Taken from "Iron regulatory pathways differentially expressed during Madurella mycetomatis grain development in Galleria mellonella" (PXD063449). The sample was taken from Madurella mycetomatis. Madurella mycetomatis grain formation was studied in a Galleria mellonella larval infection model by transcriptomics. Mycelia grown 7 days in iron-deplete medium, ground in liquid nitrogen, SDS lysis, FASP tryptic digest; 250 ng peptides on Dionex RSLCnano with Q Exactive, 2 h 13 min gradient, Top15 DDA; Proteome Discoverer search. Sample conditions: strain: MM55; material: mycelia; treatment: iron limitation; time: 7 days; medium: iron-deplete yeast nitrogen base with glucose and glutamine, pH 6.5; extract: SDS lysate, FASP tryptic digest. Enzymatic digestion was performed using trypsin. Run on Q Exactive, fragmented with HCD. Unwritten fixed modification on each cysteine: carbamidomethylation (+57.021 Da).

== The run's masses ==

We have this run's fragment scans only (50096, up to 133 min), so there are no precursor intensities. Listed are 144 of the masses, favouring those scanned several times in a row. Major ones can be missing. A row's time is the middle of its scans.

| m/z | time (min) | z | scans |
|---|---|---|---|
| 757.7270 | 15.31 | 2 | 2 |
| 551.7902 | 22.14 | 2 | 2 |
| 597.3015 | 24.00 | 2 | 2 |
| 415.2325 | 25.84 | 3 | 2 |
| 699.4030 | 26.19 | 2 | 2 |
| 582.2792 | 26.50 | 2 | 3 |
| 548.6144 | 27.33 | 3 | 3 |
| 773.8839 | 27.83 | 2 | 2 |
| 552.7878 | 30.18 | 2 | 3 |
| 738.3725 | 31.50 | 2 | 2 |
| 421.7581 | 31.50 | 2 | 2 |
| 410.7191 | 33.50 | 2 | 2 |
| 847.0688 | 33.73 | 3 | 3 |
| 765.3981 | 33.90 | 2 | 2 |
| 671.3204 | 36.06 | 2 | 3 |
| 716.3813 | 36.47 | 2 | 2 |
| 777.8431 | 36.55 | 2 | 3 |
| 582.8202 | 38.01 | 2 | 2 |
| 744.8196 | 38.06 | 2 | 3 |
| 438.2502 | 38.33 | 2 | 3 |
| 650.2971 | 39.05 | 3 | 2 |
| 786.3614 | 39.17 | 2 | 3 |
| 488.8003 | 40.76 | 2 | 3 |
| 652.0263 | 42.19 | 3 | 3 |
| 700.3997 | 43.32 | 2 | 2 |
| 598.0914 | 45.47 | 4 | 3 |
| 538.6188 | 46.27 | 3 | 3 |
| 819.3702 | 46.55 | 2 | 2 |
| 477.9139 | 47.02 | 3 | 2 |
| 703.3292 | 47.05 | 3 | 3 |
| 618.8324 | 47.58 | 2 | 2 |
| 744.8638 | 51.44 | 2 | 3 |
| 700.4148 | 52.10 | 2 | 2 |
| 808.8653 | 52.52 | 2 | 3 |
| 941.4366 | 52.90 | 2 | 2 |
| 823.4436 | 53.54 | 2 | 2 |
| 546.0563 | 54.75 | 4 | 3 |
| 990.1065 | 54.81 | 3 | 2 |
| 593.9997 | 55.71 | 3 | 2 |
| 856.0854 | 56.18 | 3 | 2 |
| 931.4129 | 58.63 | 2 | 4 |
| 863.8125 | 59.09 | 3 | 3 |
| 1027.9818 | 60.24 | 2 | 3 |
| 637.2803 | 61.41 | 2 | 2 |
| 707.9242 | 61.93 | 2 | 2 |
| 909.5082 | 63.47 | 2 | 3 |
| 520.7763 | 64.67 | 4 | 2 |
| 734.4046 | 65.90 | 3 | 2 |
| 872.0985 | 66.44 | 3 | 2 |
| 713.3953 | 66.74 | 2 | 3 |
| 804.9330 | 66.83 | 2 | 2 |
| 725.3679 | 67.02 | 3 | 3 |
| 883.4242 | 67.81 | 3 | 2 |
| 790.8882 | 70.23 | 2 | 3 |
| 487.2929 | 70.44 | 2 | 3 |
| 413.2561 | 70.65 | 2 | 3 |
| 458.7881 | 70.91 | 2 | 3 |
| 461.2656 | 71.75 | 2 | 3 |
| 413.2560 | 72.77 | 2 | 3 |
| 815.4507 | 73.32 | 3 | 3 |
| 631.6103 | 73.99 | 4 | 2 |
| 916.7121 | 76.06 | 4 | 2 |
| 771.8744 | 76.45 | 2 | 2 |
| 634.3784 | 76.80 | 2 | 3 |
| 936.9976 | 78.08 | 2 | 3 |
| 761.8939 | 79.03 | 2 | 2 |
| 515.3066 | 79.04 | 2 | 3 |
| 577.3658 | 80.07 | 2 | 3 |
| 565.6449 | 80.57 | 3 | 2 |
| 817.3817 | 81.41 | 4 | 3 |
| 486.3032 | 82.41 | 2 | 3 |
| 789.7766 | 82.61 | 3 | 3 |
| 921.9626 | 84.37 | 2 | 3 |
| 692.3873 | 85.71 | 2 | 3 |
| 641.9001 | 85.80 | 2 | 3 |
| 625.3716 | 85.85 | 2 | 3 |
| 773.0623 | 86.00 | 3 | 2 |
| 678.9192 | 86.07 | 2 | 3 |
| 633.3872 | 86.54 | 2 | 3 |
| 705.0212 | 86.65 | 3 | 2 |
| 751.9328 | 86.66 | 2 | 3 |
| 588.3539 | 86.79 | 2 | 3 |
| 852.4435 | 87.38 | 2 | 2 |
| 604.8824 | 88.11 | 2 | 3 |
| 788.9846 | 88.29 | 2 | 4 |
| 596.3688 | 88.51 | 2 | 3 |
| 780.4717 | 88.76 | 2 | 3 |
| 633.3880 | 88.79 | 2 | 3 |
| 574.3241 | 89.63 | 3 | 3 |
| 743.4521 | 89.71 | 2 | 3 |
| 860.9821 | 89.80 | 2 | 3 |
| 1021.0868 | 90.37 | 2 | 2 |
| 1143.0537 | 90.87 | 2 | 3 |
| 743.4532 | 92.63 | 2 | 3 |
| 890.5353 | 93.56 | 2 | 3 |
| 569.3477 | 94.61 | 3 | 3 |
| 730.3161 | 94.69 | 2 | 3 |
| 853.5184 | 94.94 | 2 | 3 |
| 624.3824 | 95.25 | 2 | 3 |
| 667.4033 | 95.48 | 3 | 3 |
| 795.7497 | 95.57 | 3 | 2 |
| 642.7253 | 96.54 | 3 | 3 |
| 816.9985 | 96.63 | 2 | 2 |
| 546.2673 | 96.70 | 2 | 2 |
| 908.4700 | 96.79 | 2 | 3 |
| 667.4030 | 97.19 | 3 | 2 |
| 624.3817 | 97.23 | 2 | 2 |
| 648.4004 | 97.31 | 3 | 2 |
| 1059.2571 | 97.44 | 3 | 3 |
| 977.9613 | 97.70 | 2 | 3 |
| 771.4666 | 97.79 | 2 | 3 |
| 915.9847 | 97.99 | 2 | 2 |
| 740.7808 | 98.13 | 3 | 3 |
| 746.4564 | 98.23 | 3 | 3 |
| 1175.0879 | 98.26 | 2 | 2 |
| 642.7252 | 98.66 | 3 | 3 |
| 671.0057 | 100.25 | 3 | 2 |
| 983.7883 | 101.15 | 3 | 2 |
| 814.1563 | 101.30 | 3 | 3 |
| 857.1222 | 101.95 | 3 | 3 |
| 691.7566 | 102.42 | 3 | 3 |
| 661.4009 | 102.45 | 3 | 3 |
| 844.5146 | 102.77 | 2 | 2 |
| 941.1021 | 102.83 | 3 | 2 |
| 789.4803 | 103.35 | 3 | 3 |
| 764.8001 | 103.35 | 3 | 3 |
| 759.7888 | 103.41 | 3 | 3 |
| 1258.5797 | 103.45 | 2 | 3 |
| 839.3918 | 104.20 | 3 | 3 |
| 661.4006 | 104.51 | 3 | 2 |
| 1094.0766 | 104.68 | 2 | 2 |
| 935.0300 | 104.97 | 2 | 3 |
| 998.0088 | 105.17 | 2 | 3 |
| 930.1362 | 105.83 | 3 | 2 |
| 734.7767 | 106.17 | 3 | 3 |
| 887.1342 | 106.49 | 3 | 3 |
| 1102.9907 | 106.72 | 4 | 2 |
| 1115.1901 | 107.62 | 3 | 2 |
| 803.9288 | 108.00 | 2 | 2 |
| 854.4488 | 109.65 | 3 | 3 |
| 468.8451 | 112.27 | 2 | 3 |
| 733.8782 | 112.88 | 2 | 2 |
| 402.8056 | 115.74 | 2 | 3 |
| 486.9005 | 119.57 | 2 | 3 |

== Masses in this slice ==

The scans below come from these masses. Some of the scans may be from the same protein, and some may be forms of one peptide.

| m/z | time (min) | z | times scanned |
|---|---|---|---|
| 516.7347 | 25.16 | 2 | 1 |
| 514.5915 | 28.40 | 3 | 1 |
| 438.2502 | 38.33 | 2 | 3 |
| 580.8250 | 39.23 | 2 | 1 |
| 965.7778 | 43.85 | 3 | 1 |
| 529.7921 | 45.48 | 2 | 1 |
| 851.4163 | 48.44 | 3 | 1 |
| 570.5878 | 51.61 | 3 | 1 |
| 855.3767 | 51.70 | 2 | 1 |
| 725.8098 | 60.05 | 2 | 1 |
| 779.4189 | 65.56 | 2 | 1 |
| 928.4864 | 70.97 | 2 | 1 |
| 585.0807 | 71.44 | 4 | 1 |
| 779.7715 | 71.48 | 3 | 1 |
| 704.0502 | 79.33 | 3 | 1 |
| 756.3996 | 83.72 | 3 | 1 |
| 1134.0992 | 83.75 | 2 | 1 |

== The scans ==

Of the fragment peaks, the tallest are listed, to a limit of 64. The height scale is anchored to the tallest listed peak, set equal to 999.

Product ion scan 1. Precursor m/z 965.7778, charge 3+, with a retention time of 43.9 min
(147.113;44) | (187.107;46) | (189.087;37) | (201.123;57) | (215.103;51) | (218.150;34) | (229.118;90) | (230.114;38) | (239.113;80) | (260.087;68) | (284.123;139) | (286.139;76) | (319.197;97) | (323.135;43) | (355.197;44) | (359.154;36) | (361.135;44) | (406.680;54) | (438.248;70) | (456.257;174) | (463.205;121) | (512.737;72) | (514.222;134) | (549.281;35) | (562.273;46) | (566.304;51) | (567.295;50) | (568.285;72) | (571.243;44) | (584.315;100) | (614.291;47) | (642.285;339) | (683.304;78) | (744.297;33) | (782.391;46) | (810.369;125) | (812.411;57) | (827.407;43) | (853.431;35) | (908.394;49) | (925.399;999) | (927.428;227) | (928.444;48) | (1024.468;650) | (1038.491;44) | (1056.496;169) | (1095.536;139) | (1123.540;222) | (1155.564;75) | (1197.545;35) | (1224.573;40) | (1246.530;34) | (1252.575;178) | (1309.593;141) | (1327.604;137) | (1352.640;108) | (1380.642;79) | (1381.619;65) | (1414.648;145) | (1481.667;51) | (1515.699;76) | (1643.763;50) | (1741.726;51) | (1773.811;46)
Ranking:
* [Acetyl]-AEDRQPADVVEGATSGDVEDEVQHTAK (99%)
Protein: Huntingtin-interacting protein K (MMYC01_200239, A0A175WHH5)
Ion assignments: y1 (147.11), int(TS) (189.09), y2-NH3 (201.12), a2 (215.10), y2 (218.15), int(VE) (229.12), int(GAT) (230.11), int(HT) (239.11), int(SGD) (260.09), int(PAD) (284.12), int(ADV) (286.14), y3 (319.20), int(EGAT) (359.15), int(TSGD) (361.14), y4-H2O (438.25), y4 (456.26), b8^2 (463.21), b9^2 (512.74), b4 (514.22), b10^2 (562.27), y5-H2O (566.30), y5-NH3 (567.30), y5 (584.32), a5 (614.29), b5 (642.29), b7 (810.37), b8 (925.40), y18-H2O^2 (927.43), b9 (1024.47), y9-H2O (1038.49), y9 (1056.50), a10 (1095.54), b10 (1123.54), y10 (1155.56), b11 (1252.58), b12 (1309.59), y12 (1327.60), a13 (1352.64), b13 (1380.64), y13 (1414.65), y14 (1515.70), y16 (1643.76)

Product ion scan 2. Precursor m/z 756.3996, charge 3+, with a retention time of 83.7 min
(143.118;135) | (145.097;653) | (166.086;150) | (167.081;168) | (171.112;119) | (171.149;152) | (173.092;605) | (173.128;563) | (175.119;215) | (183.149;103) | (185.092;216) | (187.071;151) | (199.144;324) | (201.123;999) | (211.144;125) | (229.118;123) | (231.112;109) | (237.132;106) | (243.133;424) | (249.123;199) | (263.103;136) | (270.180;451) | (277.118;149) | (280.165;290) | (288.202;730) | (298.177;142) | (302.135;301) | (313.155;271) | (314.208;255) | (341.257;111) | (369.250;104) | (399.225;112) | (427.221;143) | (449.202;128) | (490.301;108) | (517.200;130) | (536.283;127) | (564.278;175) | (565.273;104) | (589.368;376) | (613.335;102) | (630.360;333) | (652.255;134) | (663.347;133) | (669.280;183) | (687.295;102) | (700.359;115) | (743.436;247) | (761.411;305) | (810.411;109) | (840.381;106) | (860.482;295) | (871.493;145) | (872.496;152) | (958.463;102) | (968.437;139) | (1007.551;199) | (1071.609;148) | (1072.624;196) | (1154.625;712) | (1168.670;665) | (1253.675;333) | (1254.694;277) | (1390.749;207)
Ranking:
* QAEGETALGELPSLQLGLGDLR (90%)
Protein: Nucleoporin NIC96 (MMYC01_206918, A0A175VXW7)
Ion assignments: y1 (175.12), int(LPS-H2O) (280.17), y2 (288.20), int(LPS) (298.18), int(ETA) (302.14), int(LGDL) (399.23), int(ELPS) (427.22), y6-NH3 (613.34), y6 (630.36), b7-H2O (669.28), b7 (687.30), y7 (743.44), b9-NH3 (840.38), y8 (871.49), y8+i (872.50), b10-H2O (968.44), y10 (1071.61), y11 (1168.67)

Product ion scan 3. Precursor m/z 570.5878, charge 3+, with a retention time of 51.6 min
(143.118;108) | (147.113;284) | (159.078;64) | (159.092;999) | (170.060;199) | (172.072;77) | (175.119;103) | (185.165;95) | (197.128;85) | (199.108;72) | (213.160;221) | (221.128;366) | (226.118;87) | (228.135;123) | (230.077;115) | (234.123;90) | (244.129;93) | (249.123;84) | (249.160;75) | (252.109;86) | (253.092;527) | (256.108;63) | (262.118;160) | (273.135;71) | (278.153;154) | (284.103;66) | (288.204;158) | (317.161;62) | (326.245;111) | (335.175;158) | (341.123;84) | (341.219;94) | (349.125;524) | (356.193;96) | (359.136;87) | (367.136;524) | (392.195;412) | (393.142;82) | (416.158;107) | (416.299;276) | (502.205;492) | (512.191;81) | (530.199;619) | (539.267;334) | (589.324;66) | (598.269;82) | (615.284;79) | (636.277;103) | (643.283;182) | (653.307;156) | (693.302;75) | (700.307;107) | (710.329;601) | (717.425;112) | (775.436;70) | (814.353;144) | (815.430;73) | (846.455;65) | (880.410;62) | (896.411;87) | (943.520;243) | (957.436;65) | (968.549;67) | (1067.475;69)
Ranking:
* HDNYLGNWGNFGGMK (99%)
Protein: Cytochrome b-c1 complex subunit 8 (MMYC01_201134, A0A175WEG7)
Ion assignments: y1 (147.11), immonium W (159.09), int(GN) (172.07), int(DN) (230.08), int(NF-CO) (234.12), b2 (253.09), int(NF) (262.12), y2 (278.15), y3 (335.18), b3-H2O (349.13), b3 (367.14), y4 (392.20), int(DNY) (393.14), a4 (502.21), b4-H2O (512.19), b4 (530.20), y5 (539.27), a5 (615.28), y6-NH3 (636.28), b5 (643.28), y6 (653.31), y7-NH3 (693.30), b6 (700.31), y7 (710.33), b7 (814.35), y8 (896.41), y10 (1067.48)

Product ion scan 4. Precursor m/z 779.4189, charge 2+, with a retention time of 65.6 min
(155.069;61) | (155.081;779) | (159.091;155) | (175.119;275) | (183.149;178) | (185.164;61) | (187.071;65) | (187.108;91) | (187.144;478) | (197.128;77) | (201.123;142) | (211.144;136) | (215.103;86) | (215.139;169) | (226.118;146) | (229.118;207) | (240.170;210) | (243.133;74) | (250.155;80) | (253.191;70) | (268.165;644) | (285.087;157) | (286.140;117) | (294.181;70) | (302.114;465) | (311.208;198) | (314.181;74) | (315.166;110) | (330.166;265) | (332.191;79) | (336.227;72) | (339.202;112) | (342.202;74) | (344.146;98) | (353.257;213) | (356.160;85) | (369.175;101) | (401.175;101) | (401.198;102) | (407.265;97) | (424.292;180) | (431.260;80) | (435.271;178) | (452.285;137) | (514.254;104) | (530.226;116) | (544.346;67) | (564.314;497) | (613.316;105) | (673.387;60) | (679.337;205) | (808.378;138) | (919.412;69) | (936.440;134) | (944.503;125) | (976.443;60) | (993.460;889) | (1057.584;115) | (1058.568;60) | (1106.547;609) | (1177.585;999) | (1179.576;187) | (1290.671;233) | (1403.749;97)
Ranking:
* GPLIALGQEDEFIR (99%)
Protein: Nucleoporin NIC96 (MMYC01_206918, A0A175VXW7)
Ion assignments: b2 (155.08), y1 (175.12), int(PL-CO) (183.15), int(PL) (211.14), a3 (240.17), b3-H2O (250.16), b3 (268.17), a5 (424.29), y3 (435.27), b5 (452.29), y4 (564.31), y5 (679.34), y6 (808.38), y7-NH3 (919.41), y7 (936.44), y8-NH3 (976.44), y8 (993.46), y9 (1106.55), y10 (1177.59), y11 (1290.67), y12 (1403.75)

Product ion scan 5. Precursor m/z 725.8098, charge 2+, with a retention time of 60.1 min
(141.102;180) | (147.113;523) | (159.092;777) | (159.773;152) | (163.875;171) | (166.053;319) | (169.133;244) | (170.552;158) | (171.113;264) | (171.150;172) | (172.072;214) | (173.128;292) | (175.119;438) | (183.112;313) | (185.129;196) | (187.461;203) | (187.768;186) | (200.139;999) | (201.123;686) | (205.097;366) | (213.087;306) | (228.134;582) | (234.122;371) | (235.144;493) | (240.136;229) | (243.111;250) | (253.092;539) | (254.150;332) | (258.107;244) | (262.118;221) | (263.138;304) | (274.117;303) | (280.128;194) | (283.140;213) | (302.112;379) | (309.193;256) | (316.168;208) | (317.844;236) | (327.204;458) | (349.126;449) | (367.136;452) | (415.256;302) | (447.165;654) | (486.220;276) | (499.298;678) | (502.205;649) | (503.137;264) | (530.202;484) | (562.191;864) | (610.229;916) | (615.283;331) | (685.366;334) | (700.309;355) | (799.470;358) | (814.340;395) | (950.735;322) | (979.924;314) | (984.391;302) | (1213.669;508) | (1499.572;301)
Compared with scan 3, the neutral mass is about 259.14 Da lighter. Recurring here: that scan's b2, b3, b4, b6 and b7. Moved by the same mass: that scan's y5 to 280.13 (y3 here).
Ranking:
* HDNYLGNWGNFGG (99%)
Protein: Cytochrome b-c1 complex subunit 8 (MMYC01_201134, A0A175WEG7)
Ion assignments: immonium W (159.09), b2 (253.09), y3-H2O (262.12), y3 (280.13), b3-H2O (349.13), b3 (367.14), a4 (502.21), b4 (530.20), b6 (700.31), b7 (814.34)

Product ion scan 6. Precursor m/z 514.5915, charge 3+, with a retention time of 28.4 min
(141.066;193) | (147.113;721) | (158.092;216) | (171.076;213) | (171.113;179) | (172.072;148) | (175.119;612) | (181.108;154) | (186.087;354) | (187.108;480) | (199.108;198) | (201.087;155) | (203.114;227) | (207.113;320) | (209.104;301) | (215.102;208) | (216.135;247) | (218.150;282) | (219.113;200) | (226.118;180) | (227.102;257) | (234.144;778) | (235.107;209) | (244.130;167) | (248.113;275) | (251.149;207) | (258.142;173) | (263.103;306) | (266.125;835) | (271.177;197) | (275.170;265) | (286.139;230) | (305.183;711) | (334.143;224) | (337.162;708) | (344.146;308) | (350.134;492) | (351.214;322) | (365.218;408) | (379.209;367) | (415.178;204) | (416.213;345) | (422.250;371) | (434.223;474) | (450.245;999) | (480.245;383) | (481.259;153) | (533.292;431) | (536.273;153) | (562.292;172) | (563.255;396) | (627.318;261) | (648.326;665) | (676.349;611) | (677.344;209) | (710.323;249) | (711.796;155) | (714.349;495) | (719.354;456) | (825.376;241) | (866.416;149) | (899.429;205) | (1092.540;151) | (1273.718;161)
Ranking:
* IGAHAPEFADVEASK (99%)
Protein: Nucleoporin NIC96 (MMYC01_206918, A0A175VXW7)
Ion assignments: y1 (147.11), b2 (171.11), y4-NH3^2 (209.10), y2-H2O (216.14), y2 (234.14), y5-H2O^2 (258.14), int(GAH) (266.13), int(ADV) (286.14), y3 (305.18), int(GAHA) (337.16), int(DVE) (344.15), a4 (351.21), b4 (379.21), y4-H2O (416.21), a5 (422.25), y4 (434.22), b5 (450.25), y5 (533.29), y6 (648.33), b7 (676.35), y7 (719.35), y8 (866.42), y10 (1092.54)

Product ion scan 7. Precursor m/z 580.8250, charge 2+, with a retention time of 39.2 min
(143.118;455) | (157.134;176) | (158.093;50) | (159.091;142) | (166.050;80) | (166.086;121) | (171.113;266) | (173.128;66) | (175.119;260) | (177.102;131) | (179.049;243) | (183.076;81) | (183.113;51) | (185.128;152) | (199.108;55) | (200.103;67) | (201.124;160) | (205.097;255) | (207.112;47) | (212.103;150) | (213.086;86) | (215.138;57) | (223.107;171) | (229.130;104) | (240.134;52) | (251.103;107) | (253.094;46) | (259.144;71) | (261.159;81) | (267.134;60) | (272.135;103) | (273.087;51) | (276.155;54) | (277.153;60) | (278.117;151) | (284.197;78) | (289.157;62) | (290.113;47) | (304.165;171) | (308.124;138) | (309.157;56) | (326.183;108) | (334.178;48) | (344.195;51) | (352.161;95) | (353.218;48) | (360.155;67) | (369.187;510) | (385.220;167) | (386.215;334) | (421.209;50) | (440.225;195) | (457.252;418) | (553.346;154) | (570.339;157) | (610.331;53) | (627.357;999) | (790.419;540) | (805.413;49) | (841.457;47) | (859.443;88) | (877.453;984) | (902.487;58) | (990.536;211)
Ranking:
* GIISYGIAPNR (99%)
Protein: Cytochrome b-c1 complex subunit 8 (MMYC01_201134, A0A175WEG7)
Ion assignments: a2 (143.12), int(IA-CO) (157.13), y1-NH3 (158.09), b2 (171.11), int(IS-CO) (173.13), y1 (175.12), int(IS-H2O) (183.11), int(IA) (185.13), int(IS) (201.12), int(PN) (212.10), int(SY-CO) (223.11), int(SY) (251.10), y2-NH3 (272.14), b3 (284.20), int(SYG-H2O) (290.11), int(SYG) (308.12), int(YGI) (334.18), b4-H2O (353.22), y3-NH3 (369.19), y3 (386.22), int(ISYG) (421.21), y4-NH3 (440.23), y4 (457.25), y5 (570.34), y6-NH3 (610.33), y6 (627.36), y7 (790.42), y8-H2O (859.44), y8 (877.45), y9 (990.54)

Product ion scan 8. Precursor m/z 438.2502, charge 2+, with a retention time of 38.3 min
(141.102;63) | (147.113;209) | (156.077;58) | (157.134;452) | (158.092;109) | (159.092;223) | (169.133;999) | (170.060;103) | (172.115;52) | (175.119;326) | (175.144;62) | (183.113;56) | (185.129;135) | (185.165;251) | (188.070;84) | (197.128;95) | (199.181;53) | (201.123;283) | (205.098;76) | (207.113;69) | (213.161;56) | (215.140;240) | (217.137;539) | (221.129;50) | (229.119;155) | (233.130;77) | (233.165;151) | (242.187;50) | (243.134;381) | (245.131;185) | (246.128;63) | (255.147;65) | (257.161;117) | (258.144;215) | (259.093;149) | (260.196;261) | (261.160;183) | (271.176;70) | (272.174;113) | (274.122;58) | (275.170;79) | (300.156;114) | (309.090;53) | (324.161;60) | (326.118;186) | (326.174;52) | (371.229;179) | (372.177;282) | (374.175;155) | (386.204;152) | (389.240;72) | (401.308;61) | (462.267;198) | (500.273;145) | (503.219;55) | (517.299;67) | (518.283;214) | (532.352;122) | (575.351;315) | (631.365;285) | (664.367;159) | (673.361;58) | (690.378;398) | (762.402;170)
Ranking:
* LMIEELK (99%)
Protein: Nucleoporin NIC96 (MMYC01_206918, A0A175VXW7)
Ion assignments: y1 (147.11), a2 (217.14), y2-H2O (242.19), b2 (245.13), y2 (260.20), y3-H2O (371.23), int(IEE) (372.18), int(MIE) (374.18), y3 (389.24), y4-H2O (500.27), int(MIEE) (503.22), y4 (518.28), y5 (631.37), y6 (762.40)

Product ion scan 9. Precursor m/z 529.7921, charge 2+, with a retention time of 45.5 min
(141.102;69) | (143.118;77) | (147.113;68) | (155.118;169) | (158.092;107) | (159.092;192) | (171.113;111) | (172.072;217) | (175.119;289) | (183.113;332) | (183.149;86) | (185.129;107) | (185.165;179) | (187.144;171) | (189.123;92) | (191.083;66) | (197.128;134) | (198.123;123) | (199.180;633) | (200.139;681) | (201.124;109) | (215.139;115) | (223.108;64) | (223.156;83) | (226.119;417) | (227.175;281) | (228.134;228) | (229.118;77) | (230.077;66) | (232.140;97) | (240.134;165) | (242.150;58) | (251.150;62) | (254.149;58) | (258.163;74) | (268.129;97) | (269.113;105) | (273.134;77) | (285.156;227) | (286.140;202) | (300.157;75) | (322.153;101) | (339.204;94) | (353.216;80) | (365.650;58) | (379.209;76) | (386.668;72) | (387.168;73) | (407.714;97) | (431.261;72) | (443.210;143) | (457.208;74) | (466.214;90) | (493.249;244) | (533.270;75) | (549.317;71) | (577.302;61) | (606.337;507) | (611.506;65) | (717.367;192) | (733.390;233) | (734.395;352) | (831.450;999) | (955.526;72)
Ranking:
* NLPQINFGR (99%)
Protein: Nucleoporin NIC96 (MMYC01_206918, A0A175VXW7)
Ion assignments: y1-NH3 (158.09), y1 (175.12), a2 (200.14), b2 (228.13), y2 (232.14), int(LPQ) (339.20), y3 (379.21), y7-NH3^2 (407.71), y4 (493.25), y5 (606.34), y6-NH3 (717.37), y6 (734.40), y7 (831.45)

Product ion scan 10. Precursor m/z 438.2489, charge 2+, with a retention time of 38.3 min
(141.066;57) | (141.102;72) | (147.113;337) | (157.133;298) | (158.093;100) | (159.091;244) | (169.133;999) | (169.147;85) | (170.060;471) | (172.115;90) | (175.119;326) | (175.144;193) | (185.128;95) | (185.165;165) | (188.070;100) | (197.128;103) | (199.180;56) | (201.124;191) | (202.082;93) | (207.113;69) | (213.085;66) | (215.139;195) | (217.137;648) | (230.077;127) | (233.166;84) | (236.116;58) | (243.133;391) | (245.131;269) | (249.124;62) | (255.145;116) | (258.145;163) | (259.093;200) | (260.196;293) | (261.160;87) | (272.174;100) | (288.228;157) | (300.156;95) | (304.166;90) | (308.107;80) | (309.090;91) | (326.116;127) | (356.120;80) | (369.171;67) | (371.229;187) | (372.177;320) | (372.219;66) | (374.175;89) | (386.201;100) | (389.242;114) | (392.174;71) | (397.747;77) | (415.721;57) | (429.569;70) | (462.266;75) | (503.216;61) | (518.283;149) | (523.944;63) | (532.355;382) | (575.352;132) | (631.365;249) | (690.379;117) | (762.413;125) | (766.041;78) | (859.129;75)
The same precursor as scan 8 and at about the same time. The peaks in common include scan 8's b2, y1, y2, y3, y4, y5 and y6.
Ranking:
* LMIEELK (99%)
Protein: Nucleoporin NIC96 (MMYC01_206918, A0A175VXW7)
Ion assignments: y1 (147.11), a2 (217.14), b2 (245.13), y2 (260.20), y3-H2O (371.23), int(IEE) (372.18), int(MIE) (374.18), y3 (389.24), int(MIEE) (503.22), y4 (518.28), y5 (631.37), y6 (762.41)

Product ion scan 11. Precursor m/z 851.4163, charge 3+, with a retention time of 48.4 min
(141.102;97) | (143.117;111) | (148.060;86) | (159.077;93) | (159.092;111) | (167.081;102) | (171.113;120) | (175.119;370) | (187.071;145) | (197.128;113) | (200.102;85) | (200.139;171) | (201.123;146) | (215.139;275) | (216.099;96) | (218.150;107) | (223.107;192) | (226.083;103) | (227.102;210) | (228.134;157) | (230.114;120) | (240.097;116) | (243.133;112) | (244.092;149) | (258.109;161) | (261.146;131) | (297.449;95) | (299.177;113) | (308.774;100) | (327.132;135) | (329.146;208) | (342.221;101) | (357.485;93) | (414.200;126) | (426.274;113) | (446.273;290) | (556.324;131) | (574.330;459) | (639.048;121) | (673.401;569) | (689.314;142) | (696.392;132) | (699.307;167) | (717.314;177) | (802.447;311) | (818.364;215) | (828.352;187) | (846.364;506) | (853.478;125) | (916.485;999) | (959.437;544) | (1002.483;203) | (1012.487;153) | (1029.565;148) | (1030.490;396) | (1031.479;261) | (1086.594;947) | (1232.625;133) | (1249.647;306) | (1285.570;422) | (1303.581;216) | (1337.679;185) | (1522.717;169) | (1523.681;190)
Ranking:
* ETDRSQELAGESYGLNEVQASIR (99%)
Protein: Nucleoporin NIC96 (MMYC01_206918, A0A175VXW7)
Ion assignments: int(GL-CO) (143.12), int(AS) (159.08), int(GL) (171.11), y1 (175.12), int(GE) (187.07), int(QA) (200.10), int(LN-CO) (200.14), int(SI) (201.12), int(EL-CO) (215.14), int(SQ) (216.10), int(NE-H2O) (226.08), int(LN) (228.13), int(QE-CO) (230.11), int(QE-H2O) (240.10), int(EL) (243.13), int(NE) (244.09), int(QE) (258.11), int(GLNE) (414.20), y4 (446.27), y5-H2O (556.32), y5 (574.33), y6 (673.40), b6-H2O (699.31), b6 (717.31), y7 (802.45), a7 (818.36), b7-H2O (828.35), b7 (846.36), y8 (916.49), b8 (959.44), a9 (1002.48), b9-H2O (1012.49), y9 (1029.57), b9 (1030.49), y10 (1086.59), y11-NH3 (1232.63), y11 (1249.65), b12-H2O (1285.57), b12 (1303.58), b14 (1523.68)

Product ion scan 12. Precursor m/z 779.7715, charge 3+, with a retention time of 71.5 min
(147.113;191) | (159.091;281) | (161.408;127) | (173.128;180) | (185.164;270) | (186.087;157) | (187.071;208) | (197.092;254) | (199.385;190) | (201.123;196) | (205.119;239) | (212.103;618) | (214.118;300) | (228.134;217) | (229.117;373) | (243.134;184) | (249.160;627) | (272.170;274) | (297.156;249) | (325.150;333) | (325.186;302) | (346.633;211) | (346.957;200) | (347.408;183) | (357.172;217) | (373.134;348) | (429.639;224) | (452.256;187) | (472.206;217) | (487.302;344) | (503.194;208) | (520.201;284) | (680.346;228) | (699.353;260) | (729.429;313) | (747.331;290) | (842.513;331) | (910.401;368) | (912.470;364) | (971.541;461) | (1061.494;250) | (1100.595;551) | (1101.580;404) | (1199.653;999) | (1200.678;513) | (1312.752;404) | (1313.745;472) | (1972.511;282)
Ranking:
* VKVDAADVNLLVEELELSKPR (90%)
Protein: Huntingtin-interacting protein K (MMYC01_200239, A0A175WHH5)
Ion assignments: y2 (272.17), int(DAAD) (373.13), y4 (487.30), y6 (729.43), y7 (842.51), b9 (912.47), y8 (971.54), y9 (1100.60), y10 (1199.65), y11 (1312.75), y11+i (1313.75)

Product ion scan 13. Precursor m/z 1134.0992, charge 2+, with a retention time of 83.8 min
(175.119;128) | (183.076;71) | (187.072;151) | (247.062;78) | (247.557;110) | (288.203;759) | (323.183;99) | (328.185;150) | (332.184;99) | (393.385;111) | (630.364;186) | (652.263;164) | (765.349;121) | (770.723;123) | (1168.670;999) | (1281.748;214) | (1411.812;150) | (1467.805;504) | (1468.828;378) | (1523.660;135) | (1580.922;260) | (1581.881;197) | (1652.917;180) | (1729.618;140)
Same neutral mass as scan 2, at another charge and at about the same time. The peaks in common include scan 2's y1, y2, y6 and y11.
Ranking:
* QAEGETALGELPSLQLGLGDLR (90%)
Protein: Nucleoporin NIC96 (MMYC01_206918, A0A175VXW7)
Ion assignments: y1 (175.12), b2-NH3 (183.08), int(EG) (187.07), y2 (288.20), y6 (630.36), y11 (1168.67), y12 (1281.75), y14 (1467.81), y15 (1580.92)

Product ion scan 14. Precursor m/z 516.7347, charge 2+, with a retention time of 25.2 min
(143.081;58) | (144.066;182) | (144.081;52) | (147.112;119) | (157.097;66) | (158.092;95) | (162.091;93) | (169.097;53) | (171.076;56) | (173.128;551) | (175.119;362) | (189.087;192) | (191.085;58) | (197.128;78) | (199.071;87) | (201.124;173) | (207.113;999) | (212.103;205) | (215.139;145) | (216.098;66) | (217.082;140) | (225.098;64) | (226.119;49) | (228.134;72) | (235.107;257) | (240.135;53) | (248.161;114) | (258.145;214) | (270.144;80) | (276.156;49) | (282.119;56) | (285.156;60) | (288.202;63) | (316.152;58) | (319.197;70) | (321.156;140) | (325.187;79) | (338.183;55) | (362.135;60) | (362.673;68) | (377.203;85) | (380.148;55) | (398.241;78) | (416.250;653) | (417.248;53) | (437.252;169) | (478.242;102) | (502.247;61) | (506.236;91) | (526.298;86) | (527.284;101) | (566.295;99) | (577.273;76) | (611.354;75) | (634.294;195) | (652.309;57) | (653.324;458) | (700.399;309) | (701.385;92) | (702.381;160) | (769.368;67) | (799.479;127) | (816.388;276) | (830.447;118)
Ranking:
* YDTSYDLR (50%)
Protein: AP-3 complex subunit beta-2 (MMYC01_201590, A0A175WE07), if the peptide is right
Ion assignments: y1-NH3 (158.09), y1 (175.12), y2 (288.20), b3-H2O (362.14), b3 (380.15), y4 (566.30), y5 (653.32)

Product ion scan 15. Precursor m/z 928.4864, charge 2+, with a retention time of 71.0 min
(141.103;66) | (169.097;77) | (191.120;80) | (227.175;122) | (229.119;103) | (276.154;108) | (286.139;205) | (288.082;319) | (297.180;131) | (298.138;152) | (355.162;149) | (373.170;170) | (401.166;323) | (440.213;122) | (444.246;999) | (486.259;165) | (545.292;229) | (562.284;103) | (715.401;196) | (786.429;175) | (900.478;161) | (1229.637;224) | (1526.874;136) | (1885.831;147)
Ranking: no peptide assigned

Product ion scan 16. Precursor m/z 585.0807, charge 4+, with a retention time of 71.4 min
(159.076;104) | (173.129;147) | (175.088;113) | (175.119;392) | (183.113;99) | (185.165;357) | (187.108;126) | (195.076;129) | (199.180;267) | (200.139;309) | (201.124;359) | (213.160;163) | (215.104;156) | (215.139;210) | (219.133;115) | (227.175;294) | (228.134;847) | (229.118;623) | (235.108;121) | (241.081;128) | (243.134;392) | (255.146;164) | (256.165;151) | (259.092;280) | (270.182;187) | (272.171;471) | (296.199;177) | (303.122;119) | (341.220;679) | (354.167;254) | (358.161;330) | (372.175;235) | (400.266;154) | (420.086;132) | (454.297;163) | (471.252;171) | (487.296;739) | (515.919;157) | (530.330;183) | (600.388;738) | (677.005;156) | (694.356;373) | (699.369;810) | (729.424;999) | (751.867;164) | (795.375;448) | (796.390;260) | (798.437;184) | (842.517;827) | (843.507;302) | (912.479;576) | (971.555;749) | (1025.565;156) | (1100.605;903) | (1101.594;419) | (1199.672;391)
Same neutral mass as scan 12, in a different charge state and at about the same time. Shared peaks include scan 12's b9, y2, y4, y6, y7, y8, y9 and y10.
Ranking:
* VKVDAADVNLLVEELELSKPR (99%)
Protein: Huntingtin-interacting protein K (MMYC01_200239, A0A175WHH5)
Ion assignments: int(LS-CO) (173.13), y1 (175.12), int(LS-H2O) (183.11), int(LV-CO) (185.17), int(VD-CO) (187.11), int(LL-CO) (199.18), int(NL-CO) (200.14), int(LS) (201.12), int(LV) (213.16), int(VD) (215.10), int(EL-CO) (215.14), int(LL) (227.18), int(NL) (228.13), int(VE) (229.12), int(EE-H2O) (241.08), int(EL) (243.13), y2-NH3 (255.15), int(EE) (259.09), y2 (272.17), int(NLL) (341.22), int(EEL-H2O) (354.17), int(VEE) (358.16), int(EEL) (372.18), y3 (400.27), y4 (487.30), y5 (600.39), b7 (699.37), y6 (729.42), b8 (798.44), y7 (842.52), b9 (912.48), y8 (971.56), b10 (1025.57), y9 (1100.61), y10 (1199.67)

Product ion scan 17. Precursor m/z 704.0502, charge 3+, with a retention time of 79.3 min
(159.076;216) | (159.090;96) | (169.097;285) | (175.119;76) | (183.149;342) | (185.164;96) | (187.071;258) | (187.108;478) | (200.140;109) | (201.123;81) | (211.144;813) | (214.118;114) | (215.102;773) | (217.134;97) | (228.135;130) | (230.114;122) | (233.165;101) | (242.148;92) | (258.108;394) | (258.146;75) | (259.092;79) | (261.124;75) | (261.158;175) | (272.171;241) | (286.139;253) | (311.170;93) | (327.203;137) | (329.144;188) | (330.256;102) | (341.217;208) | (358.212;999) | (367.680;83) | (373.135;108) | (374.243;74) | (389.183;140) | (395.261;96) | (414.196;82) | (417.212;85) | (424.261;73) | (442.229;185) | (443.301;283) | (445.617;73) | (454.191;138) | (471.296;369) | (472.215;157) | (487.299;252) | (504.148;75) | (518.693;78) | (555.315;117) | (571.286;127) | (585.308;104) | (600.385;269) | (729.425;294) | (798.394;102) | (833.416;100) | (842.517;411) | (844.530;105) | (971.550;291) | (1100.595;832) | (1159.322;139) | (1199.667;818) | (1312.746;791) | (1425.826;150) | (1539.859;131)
Relative to scan 12, this peptide measures about 227.16 Da lighter. Recurring here: that scan's y2, y4, y6, y7, y8, y9, y10 and y11.
Ranking:
* VDAADVNLLVEELELSKPR (99%)
Protein: Huntingtin-interacting protein K (MMYC01_200239, A0A175WHH5)
Ion assignments: int(DA-CO) (159.08), y1 (175.12), int(DA) (187.07), a2 (187.11), int(NL-CO) (200.14), int(LS) (201.12), int(VN) (214.12), b2 (215.10), int(NL) (228.14), int(DAA) (258.11), a3 (258.15), int(EE) (259.09), y2 (272.17), b3 (286.14), int(VNL) (327.20), int(DVN) (329.14), int(NLL) (341.22), int(DAAD) (373.14), int(DVNL) (442.23), b5-H2O (454.19), y4 (487.30), y5 (600.39), y6 (729.43), b8 (798.39), y7 (842.52), y8 (971.55), y9 (1100.60), y10 (1199.67), y11 (1312.75), y12 (1425.83), y13 (1539.86)

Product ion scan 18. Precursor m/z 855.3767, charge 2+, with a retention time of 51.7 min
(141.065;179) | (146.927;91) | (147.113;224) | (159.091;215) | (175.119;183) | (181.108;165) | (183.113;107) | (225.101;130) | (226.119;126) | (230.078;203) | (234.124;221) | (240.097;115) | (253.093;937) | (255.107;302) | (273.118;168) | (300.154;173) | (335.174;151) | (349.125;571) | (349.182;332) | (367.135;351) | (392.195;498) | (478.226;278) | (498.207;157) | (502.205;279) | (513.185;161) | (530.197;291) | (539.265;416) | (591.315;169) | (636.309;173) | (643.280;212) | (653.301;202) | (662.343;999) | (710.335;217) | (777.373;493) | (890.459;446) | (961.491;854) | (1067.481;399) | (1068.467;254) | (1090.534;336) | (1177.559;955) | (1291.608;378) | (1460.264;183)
Same neutral mass as scan 3, at another charge and at about the same time. The peaks in common include scan 3's b5, y1, y3, y4, y5, y6, y7 and y10.
Ranking:
* HDNYLGNWGNFGGMK (99%)
Protein: Cytochrome b-c1 complex subunit 8 (MMYC01_201134, A0A175WEG7)
Ion assignments: y1 (147.11), immonium W (159.09), a2 (225.10), b2 (253.09), y3 (335.17), b3-H2O (349.13), b3 (367.14), y4 (392.20), a4 (502.21), b4 (530.20), y5 (539.27), b5 (643.28), y6 (653.30), y7 (710.34), y10 (1067.48)

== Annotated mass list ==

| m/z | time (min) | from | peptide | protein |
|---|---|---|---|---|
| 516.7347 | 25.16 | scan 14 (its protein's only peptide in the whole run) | YDTSYDLR (uncertain) | AP-3 complex subunit beta-2 (A0A175WE07), if the peptide is right (rests on one peptide) |
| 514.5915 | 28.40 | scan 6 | IGAHAPEFADVEASK | Nucleoporin NIC96 (A0A175VXW7) |
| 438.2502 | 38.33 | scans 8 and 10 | LMIEELK | Nucleoporin NIC96 (A0A175VXW7) |
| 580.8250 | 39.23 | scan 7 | GIISYGIAPNR | Cytochrome b-c1 complex subunit 8 (A0A175WEG7) |
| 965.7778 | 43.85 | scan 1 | [Acetyl]-AEDRQPADVVEGATSGDVEDEVQHTAK | Huntingtin-interacting protein K (A0A175WHH5) |
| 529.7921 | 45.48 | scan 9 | NLPQINFGR | Nucleoporin NIC96 (A0A175VXW7) |
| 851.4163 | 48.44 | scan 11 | ETDRSQELAGESYGLNEVQASIR | Nucleoporin NIC96 (A0A175VXW7) |
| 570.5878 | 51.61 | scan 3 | HDNYLGNWGNFGGMK | Cytochrome b-c1 complex subunit 8 (A0A175WEG7) |
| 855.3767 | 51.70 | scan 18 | HDNYLGNWGNFGGMK | Cytochrome b-c1 complex subunit 8 (A0A175WEG7) |
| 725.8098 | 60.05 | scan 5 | HDNYLGNWGNFGG | Cytochrome b-c1 complex subunit 8 (A0A175WEG7) |
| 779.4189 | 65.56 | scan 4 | GPLIALGQEDEFIR | Nucleoporin NIC96 (A0A175VXW7) |
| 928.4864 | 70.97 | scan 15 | unknown | - |
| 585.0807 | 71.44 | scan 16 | VKVDAADVNLLVEELELSKPR | Huntingtin-interacting protein K (A0A175WHH5) |
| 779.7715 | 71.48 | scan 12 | VKVDAADVNLLVEELELSKPR | Huntingtin-interacting protein K (A0A175WHH5) |
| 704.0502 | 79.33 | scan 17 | VDAADVNLLVEELELSKPR | Huntingtin-interacting protein K (A0A175WHH5) |
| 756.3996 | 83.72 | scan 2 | QAEGETALGELPSLQLGLGDLR | Nucleoporin NIC96 (A0A175VXW7) |
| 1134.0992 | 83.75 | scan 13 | QAEGETALGELPSLQLGLGDLR | Nucleoporin NIC96 (A0A175VXW7) |

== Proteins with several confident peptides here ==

- Scans 1, 12, 16 and 17: 3 peptides of Huntingtin-interacting protein K (MMYC01_200239, A0A175WHH5). These scans cover residues 2-28 and 80-100 of its 124 residues.
- Scans 2, 4, 6, 8, 9, 10, 11 and 13: 6 peptides of Nucleoporin NIC96 (MMYC01_206918, A0A175VXW7). These scans cover residues 184-205, 390-404, 693-715, 794-802, 878-891 and 1097-1103 of its 1134 residues.
- Scans 3, 5, 7 and 18: 3 peptides of Cytochrome b-c1 complex subunit 8 (MMYC01_201134, A0A175WEG7). These scans cover residues 19-33 and 36-46 of its 107 residues.